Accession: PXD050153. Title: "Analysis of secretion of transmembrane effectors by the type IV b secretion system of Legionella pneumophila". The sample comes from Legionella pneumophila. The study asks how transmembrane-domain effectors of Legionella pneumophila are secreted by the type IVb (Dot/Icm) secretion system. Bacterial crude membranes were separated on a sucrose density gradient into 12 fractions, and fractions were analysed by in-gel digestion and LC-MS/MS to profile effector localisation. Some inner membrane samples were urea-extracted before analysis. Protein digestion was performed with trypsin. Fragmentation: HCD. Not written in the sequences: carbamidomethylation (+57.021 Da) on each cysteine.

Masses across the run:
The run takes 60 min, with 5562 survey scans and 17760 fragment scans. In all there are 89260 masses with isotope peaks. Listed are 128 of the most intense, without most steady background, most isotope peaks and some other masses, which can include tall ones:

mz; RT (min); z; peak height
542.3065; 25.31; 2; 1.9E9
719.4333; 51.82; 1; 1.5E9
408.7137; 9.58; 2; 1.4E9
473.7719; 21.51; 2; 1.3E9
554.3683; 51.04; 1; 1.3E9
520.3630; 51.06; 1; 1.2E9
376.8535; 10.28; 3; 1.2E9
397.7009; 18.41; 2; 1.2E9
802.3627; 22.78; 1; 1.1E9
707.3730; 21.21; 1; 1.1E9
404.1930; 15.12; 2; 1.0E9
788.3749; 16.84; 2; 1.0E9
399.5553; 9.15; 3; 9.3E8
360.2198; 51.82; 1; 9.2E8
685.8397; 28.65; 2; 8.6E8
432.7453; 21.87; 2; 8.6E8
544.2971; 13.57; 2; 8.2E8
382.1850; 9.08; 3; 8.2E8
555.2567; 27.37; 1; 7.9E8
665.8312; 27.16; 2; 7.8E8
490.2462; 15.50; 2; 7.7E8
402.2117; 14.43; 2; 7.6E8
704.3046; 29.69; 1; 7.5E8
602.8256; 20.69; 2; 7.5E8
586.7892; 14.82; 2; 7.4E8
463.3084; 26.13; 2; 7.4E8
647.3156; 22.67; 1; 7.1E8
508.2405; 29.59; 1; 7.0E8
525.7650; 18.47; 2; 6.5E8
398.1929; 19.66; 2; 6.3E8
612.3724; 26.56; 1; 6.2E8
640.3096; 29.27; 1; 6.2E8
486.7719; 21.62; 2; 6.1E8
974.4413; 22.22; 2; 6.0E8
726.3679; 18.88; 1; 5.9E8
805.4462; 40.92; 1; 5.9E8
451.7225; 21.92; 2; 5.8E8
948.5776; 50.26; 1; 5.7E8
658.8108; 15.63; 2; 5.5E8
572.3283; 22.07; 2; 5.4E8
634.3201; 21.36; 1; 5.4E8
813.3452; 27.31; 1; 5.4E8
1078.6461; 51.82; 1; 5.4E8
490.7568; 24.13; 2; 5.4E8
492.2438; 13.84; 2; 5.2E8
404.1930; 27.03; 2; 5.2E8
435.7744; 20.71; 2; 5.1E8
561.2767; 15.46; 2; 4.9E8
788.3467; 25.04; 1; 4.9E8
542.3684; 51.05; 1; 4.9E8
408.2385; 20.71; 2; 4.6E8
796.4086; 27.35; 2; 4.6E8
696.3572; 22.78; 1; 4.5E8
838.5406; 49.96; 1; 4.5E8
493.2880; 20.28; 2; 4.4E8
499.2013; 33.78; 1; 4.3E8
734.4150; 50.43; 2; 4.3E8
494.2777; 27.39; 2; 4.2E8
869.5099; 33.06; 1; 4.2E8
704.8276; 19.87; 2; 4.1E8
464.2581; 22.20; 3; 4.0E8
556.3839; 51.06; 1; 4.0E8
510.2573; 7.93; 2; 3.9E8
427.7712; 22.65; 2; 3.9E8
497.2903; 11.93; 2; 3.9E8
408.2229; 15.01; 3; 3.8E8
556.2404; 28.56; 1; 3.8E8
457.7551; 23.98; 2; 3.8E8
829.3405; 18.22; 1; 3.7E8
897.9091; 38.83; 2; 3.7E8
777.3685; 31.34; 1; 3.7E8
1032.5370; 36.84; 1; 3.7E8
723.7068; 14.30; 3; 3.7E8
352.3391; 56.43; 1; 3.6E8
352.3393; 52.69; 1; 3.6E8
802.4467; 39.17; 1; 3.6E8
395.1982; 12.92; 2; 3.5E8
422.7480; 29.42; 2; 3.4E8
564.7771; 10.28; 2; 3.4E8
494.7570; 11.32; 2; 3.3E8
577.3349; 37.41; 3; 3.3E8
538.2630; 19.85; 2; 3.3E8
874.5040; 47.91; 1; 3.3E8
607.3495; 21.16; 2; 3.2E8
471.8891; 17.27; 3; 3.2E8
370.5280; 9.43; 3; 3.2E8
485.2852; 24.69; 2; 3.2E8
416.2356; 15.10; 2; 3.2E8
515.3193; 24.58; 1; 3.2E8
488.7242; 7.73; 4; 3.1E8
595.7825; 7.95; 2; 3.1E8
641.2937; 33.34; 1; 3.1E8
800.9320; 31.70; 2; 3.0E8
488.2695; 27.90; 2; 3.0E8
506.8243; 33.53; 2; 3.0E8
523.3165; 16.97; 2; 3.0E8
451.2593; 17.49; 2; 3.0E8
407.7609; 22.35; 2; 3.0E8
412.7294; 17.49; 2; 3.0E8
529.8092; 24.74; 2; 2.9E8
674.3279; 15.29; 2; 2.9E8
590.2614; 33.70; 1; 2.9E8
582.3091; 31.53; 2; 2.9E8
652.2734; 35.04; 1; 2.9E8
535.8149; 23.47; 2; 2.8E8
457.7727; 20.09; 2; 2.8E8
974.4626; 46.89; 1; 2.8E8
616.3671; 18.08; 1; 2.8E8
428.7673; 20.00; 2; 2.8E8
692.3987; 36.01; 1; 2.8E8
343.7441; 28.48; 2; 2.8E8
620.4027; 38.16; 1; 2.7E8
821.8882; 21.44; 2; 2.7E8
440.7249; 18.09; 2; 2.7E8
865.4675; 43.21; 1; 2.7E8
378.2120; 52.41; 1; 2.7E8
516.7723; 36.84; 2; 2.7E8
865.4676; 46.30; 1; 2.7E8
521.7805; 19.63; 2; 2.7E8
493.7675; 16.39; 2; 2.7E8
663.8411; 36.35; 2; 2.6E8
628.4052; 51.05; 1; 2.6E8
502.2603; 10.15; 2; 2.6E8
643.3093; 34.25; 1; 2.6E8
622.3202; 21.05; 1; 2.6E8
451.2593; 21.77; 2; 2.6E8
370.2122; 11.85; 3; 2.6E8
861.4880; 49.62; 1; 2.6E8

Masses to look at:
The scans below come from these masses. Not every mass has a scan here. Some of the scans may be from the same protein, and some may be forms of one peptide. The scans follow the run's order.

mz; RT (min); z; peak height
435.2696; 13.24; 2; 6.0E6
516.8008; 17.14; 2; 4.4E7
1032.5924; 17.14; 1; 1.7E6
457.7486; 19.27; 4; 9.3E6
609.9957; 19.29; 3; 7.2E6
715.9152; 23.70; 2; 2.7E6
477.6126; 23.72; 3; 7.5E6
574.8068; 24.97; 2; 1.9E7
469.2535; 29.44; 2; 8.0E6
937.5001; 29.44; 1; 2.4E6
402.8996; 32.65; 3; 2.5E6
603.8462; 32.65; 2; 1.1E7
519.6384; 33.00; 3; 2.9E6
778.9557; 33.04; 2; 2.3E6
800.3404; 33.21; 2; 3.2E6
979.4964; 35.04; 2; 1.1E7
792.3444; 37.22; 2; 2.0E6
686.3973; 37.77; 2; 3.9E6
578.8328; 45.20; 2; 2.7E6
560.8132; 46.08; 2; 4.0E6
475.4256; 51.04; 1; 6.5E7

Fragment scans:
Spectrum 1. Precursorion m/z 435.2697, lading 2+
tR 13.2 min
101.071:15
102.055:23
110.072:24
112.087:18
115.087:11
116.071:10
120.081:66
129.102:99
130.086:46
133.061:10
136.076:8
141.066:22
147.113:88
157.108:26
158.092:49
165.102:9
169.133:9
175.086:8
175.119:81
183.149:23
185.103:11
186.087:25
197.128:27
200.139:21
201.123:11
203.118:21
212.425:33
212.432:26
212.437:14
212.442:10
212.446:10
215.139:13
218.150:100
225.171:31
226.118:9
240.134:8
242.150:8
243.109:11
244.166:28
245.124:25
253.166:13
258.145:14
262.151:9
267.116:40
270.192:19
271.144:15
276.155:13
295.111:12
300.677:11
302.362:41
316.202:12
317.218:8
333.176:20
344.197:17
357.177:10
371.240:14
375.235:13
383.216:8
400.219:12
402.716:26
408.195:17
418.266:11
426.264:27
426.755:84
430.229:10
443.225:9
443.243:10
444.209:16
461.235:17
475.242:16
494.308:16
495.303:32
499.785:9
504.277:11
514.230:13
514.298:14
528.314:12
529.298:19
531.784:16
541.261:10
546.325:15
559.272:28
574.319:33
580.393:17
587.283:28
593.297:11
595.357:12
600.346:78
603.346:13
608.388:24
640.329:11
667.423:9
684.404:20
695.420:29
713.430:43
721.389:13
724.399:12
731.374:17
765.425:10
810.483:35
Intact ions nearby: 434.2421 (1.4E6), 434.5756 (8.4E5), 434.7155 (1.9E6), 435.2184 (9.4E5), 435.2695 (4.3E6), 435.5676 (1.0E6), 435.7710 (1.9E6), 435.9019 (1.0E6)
Rank 1: RLPQISR (highly likely, 95%)
From: Type 4 coupling protein DotL (dotL, Q5ZYC6)
Labelled peaks: y1 = 175.119, y2 = 262.151, y3 = 375.235, y5 = 600.346, y5²⁺ = 300.677, y6 = 713.430, b2 = 270.192, b4 = 495.303, b5 = 608.388, b6 = 695.420, y1-H2O = 157.108, y1-NH3 = 158.092, y2-NH3 = 245.124, b2-NH3 = 253.166, a5 = 580.393, a6 = 667.423, p-H2O²⁺ = 426.264, p-NH3²⁺ = 426.755, Imm-Q = 101.071, Imm-R-NH3 = 112.087

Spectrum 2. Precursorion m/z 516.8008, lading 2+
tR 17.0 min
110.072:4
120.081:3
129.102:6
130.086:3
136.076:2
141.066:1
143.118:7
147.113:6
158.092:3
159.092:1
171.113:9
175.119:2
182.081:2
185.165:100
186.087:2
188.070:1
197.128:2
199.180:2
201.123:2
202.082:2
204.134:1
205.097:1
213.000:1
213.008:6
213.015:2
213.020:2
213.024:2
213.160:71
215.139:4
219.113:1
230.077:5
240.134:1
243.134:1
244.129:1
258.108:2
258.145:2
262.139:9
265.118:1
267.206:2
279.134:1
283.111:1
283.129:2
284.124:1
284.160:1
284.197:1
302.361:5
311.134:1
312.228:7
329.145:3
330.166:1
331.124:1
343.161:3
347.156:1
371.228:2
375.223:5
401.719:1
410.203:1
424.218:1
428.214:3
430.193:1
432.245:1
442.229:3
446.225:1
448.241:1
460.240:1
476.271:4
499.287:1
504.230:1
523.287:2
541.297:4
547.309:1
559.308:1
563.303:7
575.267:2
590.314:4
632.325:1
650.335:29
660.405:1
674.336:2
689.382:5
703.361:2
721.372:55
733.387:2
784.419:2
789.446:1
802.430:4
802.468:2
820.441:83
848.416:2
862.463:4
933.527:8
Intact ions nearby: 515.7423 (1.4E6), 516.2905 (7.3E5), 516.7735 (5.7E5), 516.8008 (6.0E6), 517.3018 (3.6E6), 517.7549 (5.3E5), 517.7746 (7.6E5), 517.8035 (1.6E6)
Rank 1: VLVASSTIDK (almost certain, 99%)
From: Large ribosomal subunit protein uL18 (rplR, Q5ZYM7)
Labelled peaks: y1 = 147.113, y2 = 262.139, y3 = 375.223, y4 = 476.271, y5 = 563.303, y6 = 650.335, y7 = 721.372, y8 = 820.441, y9 = 933.527, b2 = 213.160, b3 = 312.228, y1-H2O = 129.102, y1-NH3 = 130.086, y2-H2O = 244.129, y6-H2O = 632.325, y7-H2O = 703.361, y8-H2O = 802.430, y8-H2O²⁺ = 401.719, a2 = 185.165, int. VA-CO = 143.118, int. VA = 171.113, int. TI-H2O = 197.128, int. TI = 215.139, int. VAS-H2O = 240.134, int. VAS = 258.145, int. LVA = 284.197, int. TID = 330.166, int. ASST = 347.156, int. LVAS = 371.228

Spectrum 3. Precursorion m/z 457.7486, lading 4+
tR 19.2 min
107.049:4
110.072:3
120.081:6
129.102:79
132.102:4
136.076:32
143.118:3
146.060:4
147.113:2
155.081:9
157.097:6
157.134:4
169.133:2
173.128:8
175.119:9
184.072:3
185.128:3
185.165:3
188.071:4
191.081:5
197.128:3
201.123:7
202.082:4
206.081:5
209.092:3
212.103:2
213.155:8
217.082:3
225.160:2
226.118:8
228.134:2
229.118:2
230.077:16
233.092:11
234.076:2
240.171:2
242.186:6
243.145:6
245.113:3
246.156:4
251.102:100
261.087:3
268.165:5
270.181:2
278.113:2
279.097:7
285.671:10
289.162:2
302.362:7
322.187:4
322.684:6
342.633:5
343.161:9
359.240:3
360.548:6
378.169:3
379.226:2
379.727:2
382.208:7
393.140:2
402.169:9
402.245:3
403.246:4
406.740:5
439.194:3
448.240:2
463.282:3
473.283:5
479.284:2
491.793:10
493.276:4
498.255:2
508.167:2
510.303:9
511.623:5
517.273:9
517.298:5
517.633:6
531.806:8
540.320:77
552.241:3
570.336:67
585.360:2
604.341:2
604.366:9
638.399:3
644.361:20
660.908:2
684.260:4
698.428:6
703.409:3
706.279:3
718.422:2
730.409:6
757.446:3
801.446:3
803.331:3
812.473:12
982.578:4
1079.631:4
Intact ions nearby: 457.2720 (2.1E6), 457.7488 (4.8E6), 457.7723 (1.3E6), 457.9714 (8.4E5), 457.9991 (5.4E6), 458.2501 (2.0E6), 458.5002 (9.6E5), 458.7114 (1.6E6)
Rank 1: DYNDLKPGINKPNIAR (almost certain, 99%)
From: Type 4 coupling protein DotL (dotL, Q5ZYC6)
Labelled peaks: y1 = 175.119, y2 = 246.156, y3 = 359.240, y4 = 473.283, y5 = 570.336, y5²⁺ = 285.671, y6 = 698.428, y7 = 812.473, y7²⁺ = 406.740, y8²⁺ = 463.282, y9 = 982.578, y9²⁺ = 491.793, y10 = 1079.631, y10²⁺ = 540.320, y10³⁺ = 360.548, y11²⁺ = 604.366, y11³⁺ = 403.246, y12²⁺ = 660.908, y13²⁺ = 718.422, y13³⁺ = 479.284, y14³⁺ = 517.298, b2 = 279.097, b3 = 393.140, b4 = 508.167, y10-NH3²⁺ = 531.806, b2-H2O = 261.087, a2 = 251.102, int. PG = 155.081, int. IA-CO = 157.134, int. IA = 185.128, int. DL-CO = 201.123, int. ND-CO = 202.082, int. PN = 212.103, int. IN = 228.134, int. DL = 229.118, int. ND = 230.077, int. LK = 242.186, int. NK = 243.145, int. PGI = 268.165, int. YN = 278.113, int. NDL = 343.161, int. PGIN = 382.208, int. PGINK = 510.303, Imm-Y = 136.076, y14³⁺ iso1 = 517.633

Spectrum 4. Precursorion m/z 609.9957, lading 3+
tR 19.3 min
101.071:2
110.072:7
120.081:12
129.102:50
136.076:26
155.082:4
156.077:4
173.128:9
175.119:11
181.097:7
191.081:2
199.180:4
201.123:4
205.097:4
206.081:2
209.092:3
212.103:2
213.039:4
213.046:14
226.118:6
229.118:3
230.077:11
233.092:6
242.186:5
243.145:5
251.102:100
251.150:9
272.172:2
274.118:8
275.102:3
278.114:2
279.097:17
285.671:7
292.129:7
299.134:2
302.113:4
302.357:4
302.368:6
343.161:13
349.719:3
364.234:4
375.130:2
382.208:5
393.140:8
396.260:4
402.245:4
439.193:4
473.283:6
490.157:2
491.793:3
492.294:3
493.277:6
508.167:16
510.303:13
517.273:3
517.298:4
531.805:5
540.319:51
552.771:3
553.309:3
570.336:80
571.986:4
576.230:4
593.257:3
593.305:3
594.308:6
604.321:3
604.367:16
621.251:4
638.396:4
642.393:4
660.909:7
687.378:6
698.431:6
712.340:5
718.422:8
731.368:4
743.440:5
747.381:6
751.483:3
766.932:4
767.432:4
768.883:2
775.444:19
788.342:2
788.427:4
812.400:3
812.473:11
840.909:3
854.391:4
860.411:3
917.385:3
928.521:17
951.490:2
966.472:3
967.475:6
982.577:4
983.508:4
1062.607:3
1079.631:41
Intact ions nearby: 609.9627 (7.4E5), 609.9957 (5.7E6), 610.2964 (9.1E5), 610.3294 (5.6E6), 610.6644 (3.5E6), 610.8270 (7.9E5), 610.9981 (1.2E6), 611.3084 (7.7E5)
Same neutral mass as scan 3, at another charge and at about the same time. Recurring here: scan 3's y9, y9²⁺, y10, y10²⁺, y11²⁺, y12²⁺, y13²⁺ and y14³⁺.
Rank 1: DYNDLKPGINKPNIAR (almost certain, 99%)
From: Type 4 coupling protein DotL (dotL, Q5ZYC6)
Labelled peaks: y1 = 175.119, y4 = 473.283, y5 = 570.336, y5²⁺ = 285.671, y6 = 698.431, y6²⁺ = 349.719, y7 = 812.473, y9 = 982.577, y9²⁺ = 491.793, y10 = 1079.631, y10²⁺ = 540.319, y11²⁺ = 604.367, y12²⁺ = 660.909, y13²⁺ = 718.422, y14²⁺ = 775.444, y14³⁺ = 517.298, b2 = 279.097, b3 = 393.140, b4 = 508.167, b5 = 621.251, y5-NH3 = 553.309, y10-NH3 = 1062.607, y10-NH3²⁺ = 531.805, y14-NH3²⁺ = 766.932, b3-H2O = 375.130, b4-H2O = 490.157, a2 = 251.102, a5 = 593.257, p-NH3³⁺ = 604.321, int. PG = 155.082, int. DL-CO = 201.123, int. PN = 212.103, int. DL = 229.118, int. ND = 230.077, int. LK = 242.186, int. NK = 243.145, int. YN = 278.114, int. NDL = 343.161, int. PGIN = 382.208, int. LKPG = 396.260, int. PGINK = 510.303, Imm-Y = 136.076, y9²⁺ iso1 = 492.294, y14-NH3²⁺ iso1 = 767.432

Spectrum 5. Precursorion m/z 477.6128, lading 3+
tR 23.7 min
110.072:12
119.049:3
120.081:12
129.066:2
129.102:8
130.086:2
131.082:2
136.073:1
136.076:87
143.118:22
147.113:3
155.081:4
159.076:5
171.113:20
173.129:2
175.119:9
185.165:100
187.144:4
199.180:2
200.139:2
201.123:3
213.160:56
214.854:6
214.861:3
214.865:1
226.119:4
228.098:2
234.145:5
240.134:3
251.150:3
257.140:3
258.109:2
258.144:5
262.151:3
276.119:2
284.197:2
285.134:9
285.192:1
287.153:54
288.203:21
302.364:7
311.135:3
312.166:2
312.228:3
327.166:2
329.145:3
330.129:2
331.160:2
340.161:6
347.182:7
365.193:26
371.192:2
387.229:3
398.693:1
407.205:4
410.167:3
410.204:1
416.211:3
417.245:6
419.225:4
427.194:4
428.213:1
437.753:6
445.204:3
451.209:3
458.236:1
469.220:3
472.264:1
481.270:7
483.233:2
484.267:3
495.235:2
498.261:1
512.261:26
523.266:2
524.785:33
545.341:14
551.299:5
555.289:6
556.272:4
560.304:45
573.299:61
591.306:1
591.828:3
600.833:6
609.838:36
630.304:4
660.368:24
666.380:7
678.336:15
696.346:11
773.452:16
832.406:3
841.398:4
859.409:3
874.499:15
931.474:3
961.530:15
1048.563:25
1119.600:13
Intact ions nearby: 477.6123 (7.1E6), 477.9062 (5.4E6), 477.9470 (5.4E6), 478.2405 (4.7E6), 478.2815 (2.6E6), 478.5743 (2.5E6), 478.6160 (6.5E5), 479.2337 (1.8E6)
Against scan 2, the neutral mass is about 398.23 Da heavier. The peaks in common include scan 2's b2 and b3. Moved by the same mass: scan 2's y1 to 545.341 (y4 here), y2 to 660.368 (y5 here), y3 to 773.452 (y6 here), y4 to 874.499 (y7 here), y5 to 961.530 (y8 here).
Rank 1: VLVASSTIDKELR (almost certain, 99%)
From: Large ribosomal subunit protein uL18 (rplR, Q5ZYM7)
Labelled peaks: y1 = 175.119, y2 = 288.203, y3 = 417.245, y4 = 545.341, y5 = 660.368, y6 = 773.452, y6²⁺ = 387.229, y7 = 874.499, y7²⁺ = 437.753, y8 = 961.530, y8²⁺ = 481.270, y9 = 1048.563, y9²⁺ = 524.785, y10 = 1119.600, y10²⁺ = 560.304, y11²⁺ = 609.838, y12²⁺ = 666.380, b2 = 213.160, b3 = 312.228, y8-H2O²⁺ = 472.264, y10-H2O²⁺ = 551.299, y11-H2O²⁺ = 600.833, a2 = 185.165, int. AS-CO = 131.082, int. VA-CO = 143.118, int. AS = 159.076, int. VA = 171.113, int. KE-H2O = 240.134, int. SST-H2O = 258.109, int. KE = 258.144, int. SST = 276.119, int. LVA = 284.197

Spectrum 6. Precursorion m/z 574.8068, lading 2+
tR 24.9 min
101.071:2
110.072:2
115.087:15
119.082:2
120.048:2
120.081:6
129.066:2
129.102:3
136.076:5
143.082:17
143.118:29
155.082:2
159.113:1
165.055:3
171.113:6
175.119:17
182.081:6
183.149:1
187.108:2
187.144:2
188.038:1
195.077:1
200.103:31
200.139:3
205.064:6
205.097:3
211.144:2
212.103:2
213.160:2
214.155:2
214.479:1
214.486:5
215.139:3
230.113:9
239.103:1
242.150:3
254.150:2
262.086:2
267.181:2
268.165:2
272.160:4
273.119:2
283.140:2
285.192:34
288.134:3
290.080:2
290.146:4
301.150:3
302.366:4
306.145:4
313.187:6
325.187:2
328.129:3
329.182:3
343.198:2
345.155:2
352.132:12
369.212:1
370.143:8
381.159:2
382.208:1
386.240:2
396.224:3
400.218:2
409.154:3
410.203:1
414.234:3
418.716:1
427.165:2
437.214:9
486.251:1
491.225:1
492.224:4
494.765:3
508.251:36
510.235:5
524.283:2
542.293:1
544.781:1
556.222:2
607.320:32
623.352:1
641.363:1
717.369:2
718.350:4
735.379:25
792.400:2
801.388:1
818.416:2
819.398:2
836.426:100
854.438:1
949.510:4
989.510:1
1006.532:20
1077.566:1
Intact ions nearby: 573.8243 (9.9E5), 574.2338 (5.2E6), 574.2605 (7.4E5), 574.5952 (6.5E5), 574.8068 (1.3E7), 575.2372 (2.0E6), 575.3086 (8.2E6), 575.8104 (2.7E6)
Rank 1: AAGITQVAFDR (almost certain, 99%)
From: Large ribosomal subunit protein uL18 (rplR, Q5ZYM7)
Labelled peaks: y1 = 175.119, y2 = 290.146, y3 = 437.214, y4 = 508.251, y5 = 607.320, y6 = 735.379, y7 = 836.426, y7²⁺ = 418.716, y8 = 949.510, y9 = 1006.532, y10 = 1077.566, b2 = 143.082, b3 = 200.103, b4 = 313.187, b5 = 414.234, b6 = 542.293, b7 = 641.363, y2-NH3 = 273.119, y4-NH3 = 491.225, y6-H2O = 717.369, y6-NH3 = 718.350, y7-H2O = 818.416, y7-NH3 = 819.398, y7-NH3²⁺ = 410.203, y9-NH3 = 989.510, y9-H2O²⁺ = 494.765, b5-H2O = 396.224, b6-H2O = 524.283, b7-H2O = 623.352, a2 = 115.087, a4 = 285.192, a5 = 386.240, int. AG = 129.066, int. GI-CO = 143.118, int. GI = 171.113, int. IT-CO = 187.144, int. TQ-H2O = 212.103, int. IT = 215.139, int. TQ = 230.113, int. AGI = 242.150, int. GIT-H2O = 254.150, int. GIT = 272.160, int. ITQ-H2O = 325.187, int. TQV = 329.182, int. ITQ = 343.198, int. GITQ = 400.218, Imm-Q = 101.071, Imm-F = 120.081

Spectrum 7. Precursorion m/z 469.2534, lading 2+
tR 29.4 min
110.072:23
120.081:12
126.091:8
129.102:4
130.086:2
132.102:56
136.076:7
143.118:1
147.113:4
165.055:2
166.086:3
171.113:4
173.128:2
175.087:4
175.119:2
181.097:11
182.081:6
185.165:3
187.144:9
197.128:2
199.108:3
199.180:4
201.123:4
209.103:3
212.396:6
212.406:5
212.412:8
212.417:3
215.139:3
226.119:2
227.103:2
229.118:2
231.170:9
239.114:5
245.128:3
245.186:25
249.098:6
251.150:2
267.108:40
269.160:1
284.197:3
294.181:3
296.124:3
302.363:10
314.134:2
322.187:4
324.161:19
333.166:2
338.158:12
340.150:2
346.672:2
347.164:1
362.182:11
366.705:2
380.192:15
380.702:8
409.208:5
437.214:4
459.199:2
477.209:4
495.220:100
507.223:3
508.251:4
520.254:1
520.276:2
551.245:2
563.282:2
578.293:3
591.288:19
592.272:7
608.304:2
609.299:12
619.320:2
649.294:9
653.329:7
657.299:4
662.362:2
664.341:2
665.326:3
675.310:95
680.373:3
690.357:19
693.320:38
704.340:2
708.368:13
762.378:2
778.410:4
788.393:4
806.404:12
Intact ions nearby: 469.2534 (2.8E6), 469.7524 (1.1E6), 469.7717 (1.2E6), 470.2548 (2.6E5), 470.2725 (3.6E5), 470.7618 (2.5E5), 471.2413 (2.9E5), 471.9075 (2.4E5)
Rank 1: HELDPTLL (almost certain, 99%)
From: Type 4 coupling protein DotL (dotL, Q5ZYC6)
Labelled peaks: y1 = 132.102, y2 = 245.186, b2 = 267.108, b3 = 380.192, b4 = 495.220, b5 = 592.272, b6 = 693.320, b6²⁺ = 347.164, b7 = 806.404, b2-H2O = 249.098, b3-H2O = 362.182, b4-H2O = 477.209, b6-H2O = 675.310, b6-H2O²⁺ = 338.158, b7-H2O = 788.393, a2 = 239.114, a6 = 665.326, a7 = 778.410, int. PT-CO = 171.113, int. PT-H2O = 181.097, int. TL-CO = 187.144, int. TL-H2O = 197.128, int. PT = 199.108, int. LD-CO = 201.123, int. TL = 215.139, int. LD = 229.118, int. DPT-H2O = 296.124, int. DPT = 314.134, Imm-H = 110.072

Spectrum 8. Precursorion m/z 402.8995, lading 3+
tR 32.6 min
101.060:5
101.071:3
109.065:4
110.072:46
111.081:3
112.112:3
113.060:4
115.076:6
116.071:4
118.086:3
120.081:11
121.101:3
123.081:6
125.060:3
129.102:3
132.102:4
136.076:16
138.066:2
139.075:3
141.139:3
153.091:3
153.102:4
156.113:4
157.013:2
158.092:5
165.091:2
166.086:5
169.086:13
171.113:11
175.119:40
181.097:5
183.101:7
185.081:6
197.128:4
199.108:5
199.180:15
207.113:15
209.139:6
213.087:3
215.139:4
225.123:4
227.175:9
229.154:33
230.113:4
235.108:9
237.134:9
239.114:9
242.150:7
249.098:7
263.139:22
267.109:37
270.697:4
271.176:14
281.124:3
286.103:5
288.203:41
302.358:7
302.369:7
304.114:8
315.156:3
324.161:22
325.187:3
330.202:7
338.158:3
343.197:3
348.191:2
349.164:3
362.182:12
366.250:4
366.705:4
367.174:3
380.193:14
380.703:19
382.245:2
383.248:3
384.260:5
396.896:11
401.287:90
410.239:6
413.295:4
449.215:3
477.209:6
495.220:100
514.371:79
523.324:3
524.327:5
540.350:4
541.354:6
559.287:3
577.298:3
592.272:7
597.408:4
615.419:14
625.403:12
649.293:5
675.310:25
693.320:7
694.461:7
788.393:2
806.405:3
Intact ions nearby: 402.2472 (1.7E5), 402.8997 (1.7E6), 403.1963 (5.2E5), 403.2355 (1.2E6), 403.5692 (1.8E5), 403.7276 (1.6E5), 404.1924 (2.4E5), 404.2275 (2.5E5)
Compared with scan 7, this peptide measures about 269.18 Da heavier. The peaks in common include scan 7's b2, b3, b4, b5, b6 and b7. Shifted by that mass: scan 7's y1 to 401.287 (y3 here), y2 to 514.371 (y4 here).
Rank 1: HELDPTLLLR (almost certain, 99%)
From: Type 4 coupling protein DotL (dotL, Q5ZYC6)
Labelled peaks: y1 = 175.119, y2 = 288.203, y3 = 401.287, y4 = 514.371, y5 = 615.419, b2 = 267.109, b3 = 380.193, b4 = 495.220, b5 = 592.272, b6 = 693.320, b7 = 806.405, y1-NH3 = 158.092, y2-NH3 = 271.176, y3-NH3 = 384.260, y5-H2O = 597.408, y6-H2O = 694.461, b2-H2O = 249.098, b3-H2O = 362.182, b4-H2O = 477.209, b6-H2O = 675.310, b6-H2O²⁺ = 338.158, b7-H2O = 788.393, a2 = 239.114, p-H2O³⁺ = 396.896, int. PT-CO = 171.113, int. PT-H2O = 181.097, int. TL-H2O = 197.128, int. PT = 199.108, int. LL-CO = 199.180, int. DP = 213.087, int. TL = 215.139, int. LL = 227.175, Imm-H = 110.072

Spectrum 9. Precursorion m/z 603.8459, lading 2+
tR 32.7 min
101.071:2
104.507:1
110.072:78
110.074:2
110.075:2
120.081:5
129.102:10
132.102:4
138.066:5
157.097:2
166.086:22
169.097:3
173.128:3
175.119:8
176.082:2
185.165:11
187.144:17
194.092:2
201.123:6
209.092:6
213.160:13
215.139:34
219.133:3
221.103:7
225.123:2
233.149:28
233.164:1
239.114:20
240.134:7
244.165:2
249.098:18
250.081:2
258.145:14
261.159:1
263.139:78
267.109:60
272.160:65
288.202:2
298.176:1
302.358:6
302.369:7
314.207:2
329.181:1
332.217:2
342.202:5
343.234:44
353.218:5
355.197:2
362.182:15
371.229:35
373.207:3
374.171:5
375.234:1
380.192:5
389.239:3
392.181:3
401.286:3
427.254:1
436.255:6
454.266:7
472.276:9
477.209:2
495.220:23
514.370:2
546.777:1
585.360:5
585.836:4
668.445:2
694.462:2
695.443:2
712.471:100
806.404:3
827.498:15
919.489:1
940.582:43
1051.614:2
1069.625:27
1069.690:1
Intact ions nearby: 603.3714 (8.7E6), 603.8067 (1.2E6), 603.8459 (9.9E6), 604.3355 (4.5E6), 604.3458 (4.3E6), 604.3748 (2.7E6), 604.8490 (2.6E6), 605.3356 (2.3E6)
The same neutral mass as scan 8, in a different charge state and at about the same time. Recurring here: scan 8's b2, b3, b4, b7, y1, y2, y3 and y4.
Rank 1: HELDPTLLLR (almost certain, 99%)
From: Type 4 coupling protein DotL (dotL, Q5ZYC6)
Labelled peaks: y1 = 175.119, y2 = 288.202, y3 = 401.286, y4 = 514.370, y6 = 712.471, y7 = 827.498, y8 = 940.582, y9 = 1069.625, b2 = 267.109, b3 = 380.192, b4 = 495.220, b7 = 806.404, b8 = 919.489, y6-H2O = 694.462, y6-NH3 = 695.443, y9-H2O = 1051.614, b2-H2O = 249.098, b3-H2O = 362.182, b4-H2O = 477.209, a2 = 239.114, int. TL-CO = 187.144, int. TL = 215.139, Imm-H = 110.072

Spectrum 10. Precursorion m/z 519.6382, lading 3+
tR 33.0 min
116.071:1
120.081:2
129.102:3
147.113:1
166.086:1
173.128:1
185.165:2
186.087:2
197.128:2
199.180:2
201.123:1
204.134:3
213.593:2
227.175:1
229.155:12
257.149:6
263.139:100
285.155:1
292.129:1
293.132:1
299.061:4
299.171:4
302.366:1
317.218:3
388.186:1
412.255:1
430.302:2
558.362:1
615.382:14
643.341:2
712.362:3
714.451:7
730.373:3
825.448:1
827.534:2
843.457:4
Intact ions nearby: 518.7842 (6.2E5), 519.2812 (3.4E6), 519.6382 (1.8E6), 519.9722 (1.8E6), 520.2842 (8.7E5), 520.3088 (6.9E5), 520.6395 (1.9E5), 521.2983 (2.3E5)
Rank 1: SKVEQASLVGQLLGK (almost certain, 99%)
From: Large ribosomal subunit protein uL18 (rplR, Q5ZYM7)
Labelled peaks: y1 = 147.113, y2 = 204.134, y3 = 317.218, y4 = 430.302, y5 = 558.362, y6 = 615.382, y7 = 714.451, y8 = 827.534, b6 = 643.341, b7 = 730.373, b8 = 843.457, y1-H2O = 129.102, b7-H2O = 712.362, b8-H2O = 825.448, int. VGQ = 285.155, int. GQL = 299.171, int. GQLL = 412.255

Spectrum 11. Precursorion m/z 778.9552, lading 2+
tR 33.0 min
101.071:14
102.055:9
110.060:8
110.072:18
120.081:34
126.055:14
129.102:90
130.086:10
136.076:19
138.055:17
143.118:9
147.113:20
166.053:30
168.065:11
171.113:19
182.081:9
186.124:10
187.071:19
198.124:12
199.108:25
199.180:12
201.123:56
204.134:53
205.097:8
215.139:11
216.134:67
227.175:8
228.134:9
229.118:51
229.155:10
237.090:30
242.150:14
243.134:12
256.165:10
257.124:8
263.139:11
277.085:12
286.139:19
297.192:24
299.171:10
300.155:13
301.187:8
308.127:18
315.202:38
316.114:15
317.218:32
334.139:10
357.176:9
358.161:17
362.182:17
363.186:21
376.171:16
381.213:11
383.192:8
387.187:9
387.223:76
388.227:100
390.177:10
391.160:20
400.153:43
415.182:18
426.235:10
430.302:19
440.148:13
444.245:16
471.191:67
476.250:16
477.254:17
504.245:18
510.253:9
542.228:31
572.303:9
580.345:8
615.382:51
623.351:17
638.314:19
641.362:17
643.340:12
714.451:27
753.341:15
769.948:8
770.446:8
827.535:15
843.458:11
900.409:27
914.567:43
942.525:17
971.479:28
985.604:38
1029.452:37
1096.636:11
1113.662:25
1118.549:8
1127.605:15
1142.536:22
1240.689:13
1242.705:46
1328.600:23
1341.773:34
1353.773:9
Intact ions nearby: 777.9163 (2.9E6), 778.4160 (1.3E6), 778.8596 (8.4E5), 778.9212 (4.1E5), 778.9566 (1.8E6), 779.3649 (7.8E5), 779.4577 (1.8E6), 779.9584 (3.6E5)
Same neutral mass as scan 10, in a different charge state and at about the same time. The peaks in common include scan 10's b8, y1, y2, y3, y4, y6, y7 and y8.
Rank 1: SKVEQASLVGQLLGK (almost certain, 99%)
From: Large ribosomal subunit protein uL18 (rplR, Q5ZYM7)
Labelled peaks: y1 = 147.113, y2 = 204.134, y3 = 317.218, y4 = 430.302, y6 = 615.382, y7 = 714.451, y8 = 827.535, y9 = 914.567, y10 = 985.604, y11 = 1113.662, y12 = 1242.705, y13 = 1341.773, b2 = 216.134, b3 = 315.202, b4 = 444.245, b5 = 572.303, b6 = 643.340, b8 = 843.458, b9 = 942.525, b11 = 1127.605, b12 = 1240.689, b13 = 1353.773, y1-H2O = 129.102, y1-NH3 = 130.086, y2-H2O = 186.124, y11-NH3 = 1096.636, b2-H2O = 198.124, b2-NH3 = 199.108, b3-H2O = 297.192, b4-H2O = 426.235, b7-NH3²⁺ = 357.176, p-H2O²⁺ = 769.948, p-NH3²⁺ = 770.446, int. GQL = 299.171, Imm-Q = 101.071, Imm-E = 102.055

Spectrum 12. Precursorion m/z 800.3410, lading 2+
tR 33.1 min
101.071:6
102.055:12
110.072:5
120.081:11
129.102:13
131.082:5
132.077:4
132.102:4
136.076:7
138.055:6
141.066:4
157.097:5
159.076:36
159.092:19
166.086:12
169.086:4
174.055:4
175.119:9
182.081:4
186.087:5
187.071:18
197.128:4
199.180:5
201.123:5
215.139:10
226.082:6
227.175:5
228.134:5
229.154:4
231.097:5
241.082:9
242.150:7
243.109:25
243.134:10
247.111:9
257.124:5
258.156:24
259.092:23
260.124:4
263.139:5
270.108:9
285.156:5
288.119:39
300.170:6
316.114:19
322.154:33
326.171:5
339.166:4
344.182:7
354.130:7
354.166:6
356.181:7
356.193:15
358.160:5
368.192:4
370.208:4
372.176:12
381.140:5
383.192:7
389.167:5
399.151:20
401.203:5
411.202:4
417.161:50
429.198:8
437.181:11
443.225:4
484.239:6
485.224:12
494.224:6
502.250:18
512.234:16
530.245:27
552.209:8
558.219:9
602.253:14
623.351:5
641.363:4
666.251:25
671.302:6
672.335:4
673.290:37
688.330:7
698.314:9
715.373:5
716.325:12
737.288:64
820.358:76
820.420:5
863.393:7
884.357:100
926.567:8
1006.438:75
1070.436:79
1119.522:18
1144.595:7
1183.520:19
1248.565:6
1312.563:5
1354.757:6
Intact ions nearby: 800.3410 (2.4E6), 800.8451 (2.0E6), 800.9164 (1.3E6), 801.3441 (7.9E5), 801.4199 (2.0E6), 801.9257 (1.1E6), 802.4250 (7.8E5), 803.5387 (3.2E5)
Rank 1: TGEELWFANDDM[+15.9949]R (almost certain, 99%)
From: Type 4 coupling protein DotL (dotL, Q5ZYC6)
Labelled peaks: y1 = 175.119, y2 = 322.154, y3 = 437.181, y4 = 552.209, y5 = 666.251, y6 = 737.288, y7 = 884.357, y8 = 1070.436, y9 = 1183.520, y10 = 1312.563, b2 = 159.076, b3 = 288.119, b4 = 417.161, b5 = 530.245, b6 = 716.325, b7 = 863.393, y2-CH4SO = 258.156, y5-CH4SO = 602.253, y6-CH4SO = 673.290, y7-CH4SO = 820.358, y8-CH4SO = 1006.438, y9-CH4SO = 1119.522, y10-CH4SO = 1248.565, b2-H2O = 141.066, b3-H2O = 270.108, b4-H2O = 399.151, b5-H2O = 512.234, b6-H2O = 698.314, a2 = 131.082, a3 = 260.124, a4 = 389.167, a5 = 502.250, a6 = 688.330, int. AN = 186.087, int. GE = 187.071, int. EL-CO = 215.139, int. EE-CO = 231.097, int. EE-H2O = 241.082, int. EL = 243.134, int. EE = 259.092, int. LW = 300.170, int. GEE = 316.114, int. EEL-H2O = 354.166, int. EEL = 372.176, int. GEEL = 429.198, Imm-E = 102.055, Imm-F = 120.081, Imm-W = 159.092

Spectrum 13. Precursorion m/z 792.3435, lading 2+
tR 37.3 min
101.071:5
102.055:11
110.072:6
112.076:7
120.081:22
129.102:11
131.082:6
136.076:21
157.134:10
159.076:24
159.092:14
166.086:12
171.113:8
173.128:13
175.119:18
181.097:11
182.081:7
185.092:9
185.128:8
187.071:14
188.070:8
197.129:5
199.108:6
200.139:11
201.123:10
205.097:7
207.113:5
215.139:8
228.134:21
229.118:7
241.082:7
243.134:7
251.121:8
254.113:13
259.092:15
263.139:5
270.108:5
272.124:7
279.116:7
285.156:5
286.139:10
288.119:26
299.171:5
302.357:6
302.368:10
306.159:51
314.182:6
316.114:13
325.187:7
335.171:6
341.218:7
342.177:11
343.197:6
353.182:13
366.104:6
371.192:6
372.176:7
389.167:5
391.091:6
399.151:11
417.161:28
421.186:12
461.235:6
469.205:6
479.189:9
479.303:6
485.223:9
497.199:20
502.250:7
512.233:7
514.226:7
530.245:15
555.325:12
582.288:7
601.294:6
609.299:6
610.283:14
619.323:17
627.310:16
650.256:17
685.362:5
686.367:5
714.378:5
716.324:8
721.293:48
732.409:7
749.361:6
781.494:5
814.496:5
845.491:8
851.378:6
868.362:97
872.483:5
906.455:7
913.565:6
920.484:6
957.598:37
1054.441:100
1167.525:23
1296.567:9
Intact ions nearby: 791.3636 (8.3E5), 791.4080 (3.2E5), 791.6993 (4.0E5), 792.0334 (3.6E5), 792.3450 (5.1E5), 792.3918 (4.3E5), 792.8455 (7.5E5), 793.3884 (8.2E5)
Compared with scan 12, the neutral mass is about 16.00 Da lighter. Shared peaks include scan 12's b2, b3, b4, b5, b6 and y1. Shifted by that mass: scan 12's y2 to 306.159, y3 to 421.186, y5 to 650.256, y6 to 721.293, y7 to 868.362.
Rank 1: TGEELWFANDDMR (almost certain, 99%)
From: Type 4 coupling protein DotL (dotL, Q5ZYC6)
Labelled peaks: y1 = 175.119, y2 = 306.159, y3 = 421.186, y5 = 650.256, y6 = 721.293, y7 = 868.362, y8 = 1054.441, y9 = 1167.525, y10 = 1296.567, b2 = 159.076, b3 = 288.119, b4 = 417.161, b5 = 530.245, b6 = 716.324, b3-H2O = 270.108, b4-H2O = 399.151, b5-H2O = 512.233, a2 = 131.082, a4 = 389.167, a5 = 502.250, int. GE = 187.071, int. EL-CO = 215.139, int. EE-H2O = 241.082, int. EL = 243.134, int. EE = 259.092, int. GEE = 316.114, int. EEL = 372.176, Imm-E = 102.055, Imm-F = 120.081, Imm-W = 159.092

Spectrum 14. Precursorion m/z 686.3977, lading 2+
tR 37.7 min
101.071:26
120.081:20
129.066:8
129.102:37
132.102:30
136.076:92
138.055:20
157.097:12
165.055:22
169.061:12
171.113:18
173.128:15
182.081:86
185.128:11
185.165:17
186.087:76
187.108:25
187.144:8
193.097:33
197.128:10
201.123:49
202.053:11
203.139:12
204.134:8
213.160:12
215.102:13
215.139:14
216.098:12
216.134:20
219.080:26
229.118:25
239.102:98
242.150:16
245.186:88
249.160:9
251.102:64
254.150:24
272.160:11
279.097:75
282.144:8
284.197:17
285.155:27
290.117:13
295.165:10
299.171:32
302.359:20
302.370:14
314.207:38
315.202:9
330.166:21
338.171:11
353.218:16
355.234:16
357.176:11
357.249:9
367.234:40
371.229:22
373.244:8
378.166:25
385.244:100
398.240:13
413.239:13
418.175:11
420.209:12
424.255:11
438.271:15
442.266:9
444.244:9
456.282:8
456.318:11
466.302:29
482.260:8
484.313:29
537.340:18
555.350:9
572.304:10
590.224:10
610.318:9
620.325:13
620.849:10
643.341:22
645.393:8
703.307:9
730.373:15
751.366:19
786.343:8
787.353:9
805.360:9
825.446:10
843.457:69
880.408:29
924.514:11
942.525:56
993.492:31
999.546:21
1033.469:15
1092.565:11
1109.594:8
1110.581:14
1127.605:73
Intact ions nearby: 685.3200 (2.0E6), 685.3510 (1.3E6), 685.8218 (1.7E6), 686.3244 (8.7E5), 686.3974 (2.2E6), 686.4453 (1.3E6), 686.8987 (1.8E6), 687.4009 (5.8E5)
Relative to scan 10, the neutral mass is about 185.11 Da lighter. The peaks in common include scan 10's b6, b7 and b8. Moved by the same mass: that scan's y3 to 132.102 (y1 here), y4 to 245.186 (y2 here), y5 to 373.244 (y3 here).
Rank 1: SKVEQASLVGQLL (almost certain, 99%)
From: Large ribosomal subunit protein uL18 (rplR, Q5ZYM7)
Labelled peaks: y1 = 132.102, y2 = 245.186, y3 = 373.244, b2 = 216.134, b3 = 315.202, b4 = 444.244, b5 = 572.304, b6 = 643.341, b7 = 730.373, b8 = 843.457, b9 = 942.525, b10 = 999.546, b11 = 1127.605, b12²⁺ = 620.849, y3-H2O = 355.234, y4-NH3 = 413.239, b7-NH3²⁺ = 357.176, b8-H2O = 825.446, b9-H2O = 924.514, b11-H2O = 1109.594, b11-NH3 = 1110.581, int. ASL-H2O = 254.150, int. ASL = 272.160, int. VGQ = 285.155, int. GQL = 299.171, int. ASLV = 371.229, int. LVGQ = 398.240, Imm-Q = 101.071

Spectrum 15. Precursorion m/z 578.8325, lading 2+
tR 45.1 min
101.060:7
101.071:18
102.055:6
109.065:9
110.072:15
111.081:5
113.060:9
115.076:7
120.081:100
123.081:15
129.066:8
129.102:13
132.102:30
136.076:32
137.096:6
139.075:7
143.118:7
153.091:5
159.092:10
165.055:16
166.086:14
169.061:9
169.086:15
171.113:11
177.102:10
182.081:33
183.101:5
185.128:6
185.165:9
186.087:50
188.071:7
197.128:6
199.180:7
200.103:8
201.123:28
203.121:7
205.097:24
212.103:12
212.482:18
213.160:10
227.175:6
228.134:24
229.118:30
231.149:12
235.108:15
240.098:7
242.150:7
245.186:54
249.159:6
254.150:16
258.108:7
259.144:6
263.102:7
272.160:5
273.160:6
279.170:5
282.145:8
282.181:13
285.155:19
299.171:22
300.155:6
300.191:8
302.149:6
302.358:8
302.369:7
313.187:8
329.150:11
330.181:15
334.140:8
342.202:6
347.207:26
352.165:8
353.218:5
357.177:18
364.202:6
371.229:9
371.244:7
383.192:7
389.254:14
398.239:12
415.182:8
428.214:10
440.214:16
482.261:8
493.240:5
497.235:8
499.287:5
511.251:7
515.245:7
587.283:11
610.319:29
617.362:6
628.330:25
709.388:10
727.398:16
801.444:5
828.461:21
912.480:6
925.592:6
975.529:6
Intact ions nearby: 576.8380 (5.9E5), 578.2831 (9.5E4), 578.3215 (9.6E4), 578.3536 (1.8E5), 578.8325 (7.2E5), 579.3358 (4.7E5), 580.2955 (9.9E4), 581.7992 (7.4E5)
Compared with scan 14, this peptide measures about 215.13 Da lighter. Recurring here: that scan's y1 and y2. Shifted by that mass: that scan's b4 to 229.118 (b2 here), b5 to 357.177 (b3 here), b6 to 428.214 (b4 here), b7 to 515.245 (b5 here), b8 to 628.330 (b6 here).
Rank 1: VEQASLVGQLL (almost certain, 99%)
From: Large ribosomal subunit protein uL18 (rplR, Q5ZYM7)
Labelled peaks: y1 = 132.102, y2 = 245.186, b2 = 229.118, b3 = 357.177, b4 = 428.214, b5 = 515.245, b6 = 628.330, b7 = 727.398, b9 = 912.480, y2-H2O = 227.175, b5-H2O = 497.235, b6-H2O = 610.319, b7-H2O = 709.388, a2 = 201.123, int. ASL-H2O = 254.150, int. ASL = 272.160, int. SLV-H2O = 282.181, int. VGQ = 285.155, int. GQL = 299.171, int. SLV = 300.191, int. ASLV = 371.229, int. LVGQ = 398.239, Imm-Q = 101.071, Imm-E = 102.055

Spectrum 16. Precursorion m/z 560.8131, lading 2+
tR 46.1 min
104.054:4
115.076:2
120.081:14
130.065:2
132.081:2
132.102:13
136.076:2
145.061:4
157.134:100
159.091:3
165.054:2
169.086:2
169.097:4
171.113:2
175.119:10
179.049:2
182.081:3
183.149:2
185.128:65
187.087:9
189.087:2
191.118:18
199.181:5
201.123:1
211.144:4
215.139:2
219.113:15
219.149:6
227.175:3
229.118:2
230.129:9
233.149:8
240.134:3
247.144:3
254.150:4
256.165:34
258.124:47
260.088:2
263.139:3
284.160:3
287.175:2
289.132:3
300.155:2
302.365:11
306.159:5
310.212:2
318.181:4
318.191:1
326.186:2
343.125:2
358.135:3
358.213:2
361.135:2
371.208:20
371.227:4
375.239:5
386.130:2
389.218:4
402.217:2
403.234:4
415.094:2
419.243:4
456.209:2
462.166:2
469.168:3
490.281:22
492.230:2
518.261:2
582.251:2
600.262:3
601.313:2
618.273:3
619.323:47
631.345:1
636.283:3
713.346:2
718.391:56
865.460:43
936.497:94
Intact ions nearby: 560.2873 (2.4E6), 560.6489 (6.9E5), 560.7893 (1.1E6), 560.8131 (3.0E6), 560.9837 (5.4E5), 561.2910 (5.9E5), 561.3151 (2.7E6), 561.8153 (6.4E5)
Rank 1: AIAFVEALMR (almost certain, 99%)
From: Type 4 coupling protein DotL (dotL, Q5ZYC6)
Labelled peaks: y1 = 175.119, y2 = 306.159, y3 = 419.243, y4 = 490.281, y5 = 619.323, y6 = 718.391, y7 = 865.460, y8 = 936.497, b2 = 185.128, b3 = 256.165, b4 = 403.234, b6 = 631.345, y2-NH3 = 289.132, y3-NH3 = 402.217, y5-H2O = 601.313, a2 = 157.134, a4 = 375.239, int. AF-CO = 191.118, int. VE-CO = 201.123, int. AF = 219.113, int. FV-CO = 219.149, int. VE = 229.118, int. FV = 247.144, int. VEA = 300.155, int. AFV = 318.181, Imm-M = 104.054, Imm-F = 120.081

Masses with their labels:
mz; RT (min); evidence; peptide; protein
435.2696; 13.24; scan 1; RLPQISR; dotL
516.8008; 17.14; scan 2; VLVASSTIDK; rplR
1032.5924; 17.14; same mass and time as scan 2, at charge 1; VLVASSTIDK; rplR
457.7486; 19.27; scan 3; DYNDLKPGINKPNIAR; dotL
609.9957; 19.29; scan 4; DYNDLKPGINKPNIAR; dotL
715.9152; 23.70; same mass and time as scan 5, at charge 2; VLVASSTIDKELR; rplR
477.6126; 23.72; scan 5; VLVASSTIDKELR; rplR
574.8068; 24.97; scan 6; AAGITQVAFDR; rplR
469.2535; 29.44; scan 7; HELDPTLL; dotL
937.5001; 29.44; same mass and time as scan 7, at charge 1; HELDPTLL; dotL
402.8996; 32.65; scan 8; HELDPTLLLR; dotL
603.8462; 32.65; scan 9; HELDPTLLLR; dotL
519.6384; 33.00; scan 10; SKVEQASLVGQLLGK; rplR
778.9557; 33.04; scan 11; SKVEQASLVGQLLGK; rplR
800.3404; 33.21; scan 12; TGEELWFANDDM[+15.9949]R; dotL
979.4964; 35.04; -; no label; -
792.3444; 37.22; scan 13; TGEELWFANDDMR; dotL
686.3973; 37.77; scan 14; SKVEQASLVGQLL; rplR
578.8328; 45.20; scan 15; VEQASLVGQLL; rplR
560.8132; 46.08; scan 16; AIAFVEALMR; dotL
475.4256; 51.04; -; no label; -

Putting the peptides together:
- Scans 1, 3, 4, 7, 8, 9, 12, 13 and 16: 6 peptides of Type 4 coupling protein DotL (dotL, Q5ZYC6). These scans cover residues 9-18, 79-85, 88-103, 114-126 and 244-253 of its 783 residues.
- Scans 2, 5, 6, 10, 11, 14 and 15: 6 peptides of Large ribosomal subunit protein uL18 (rplR, Q5ZYM7). These scans cover residues 49-61, 68-82 and 86-96 of its 119 residues.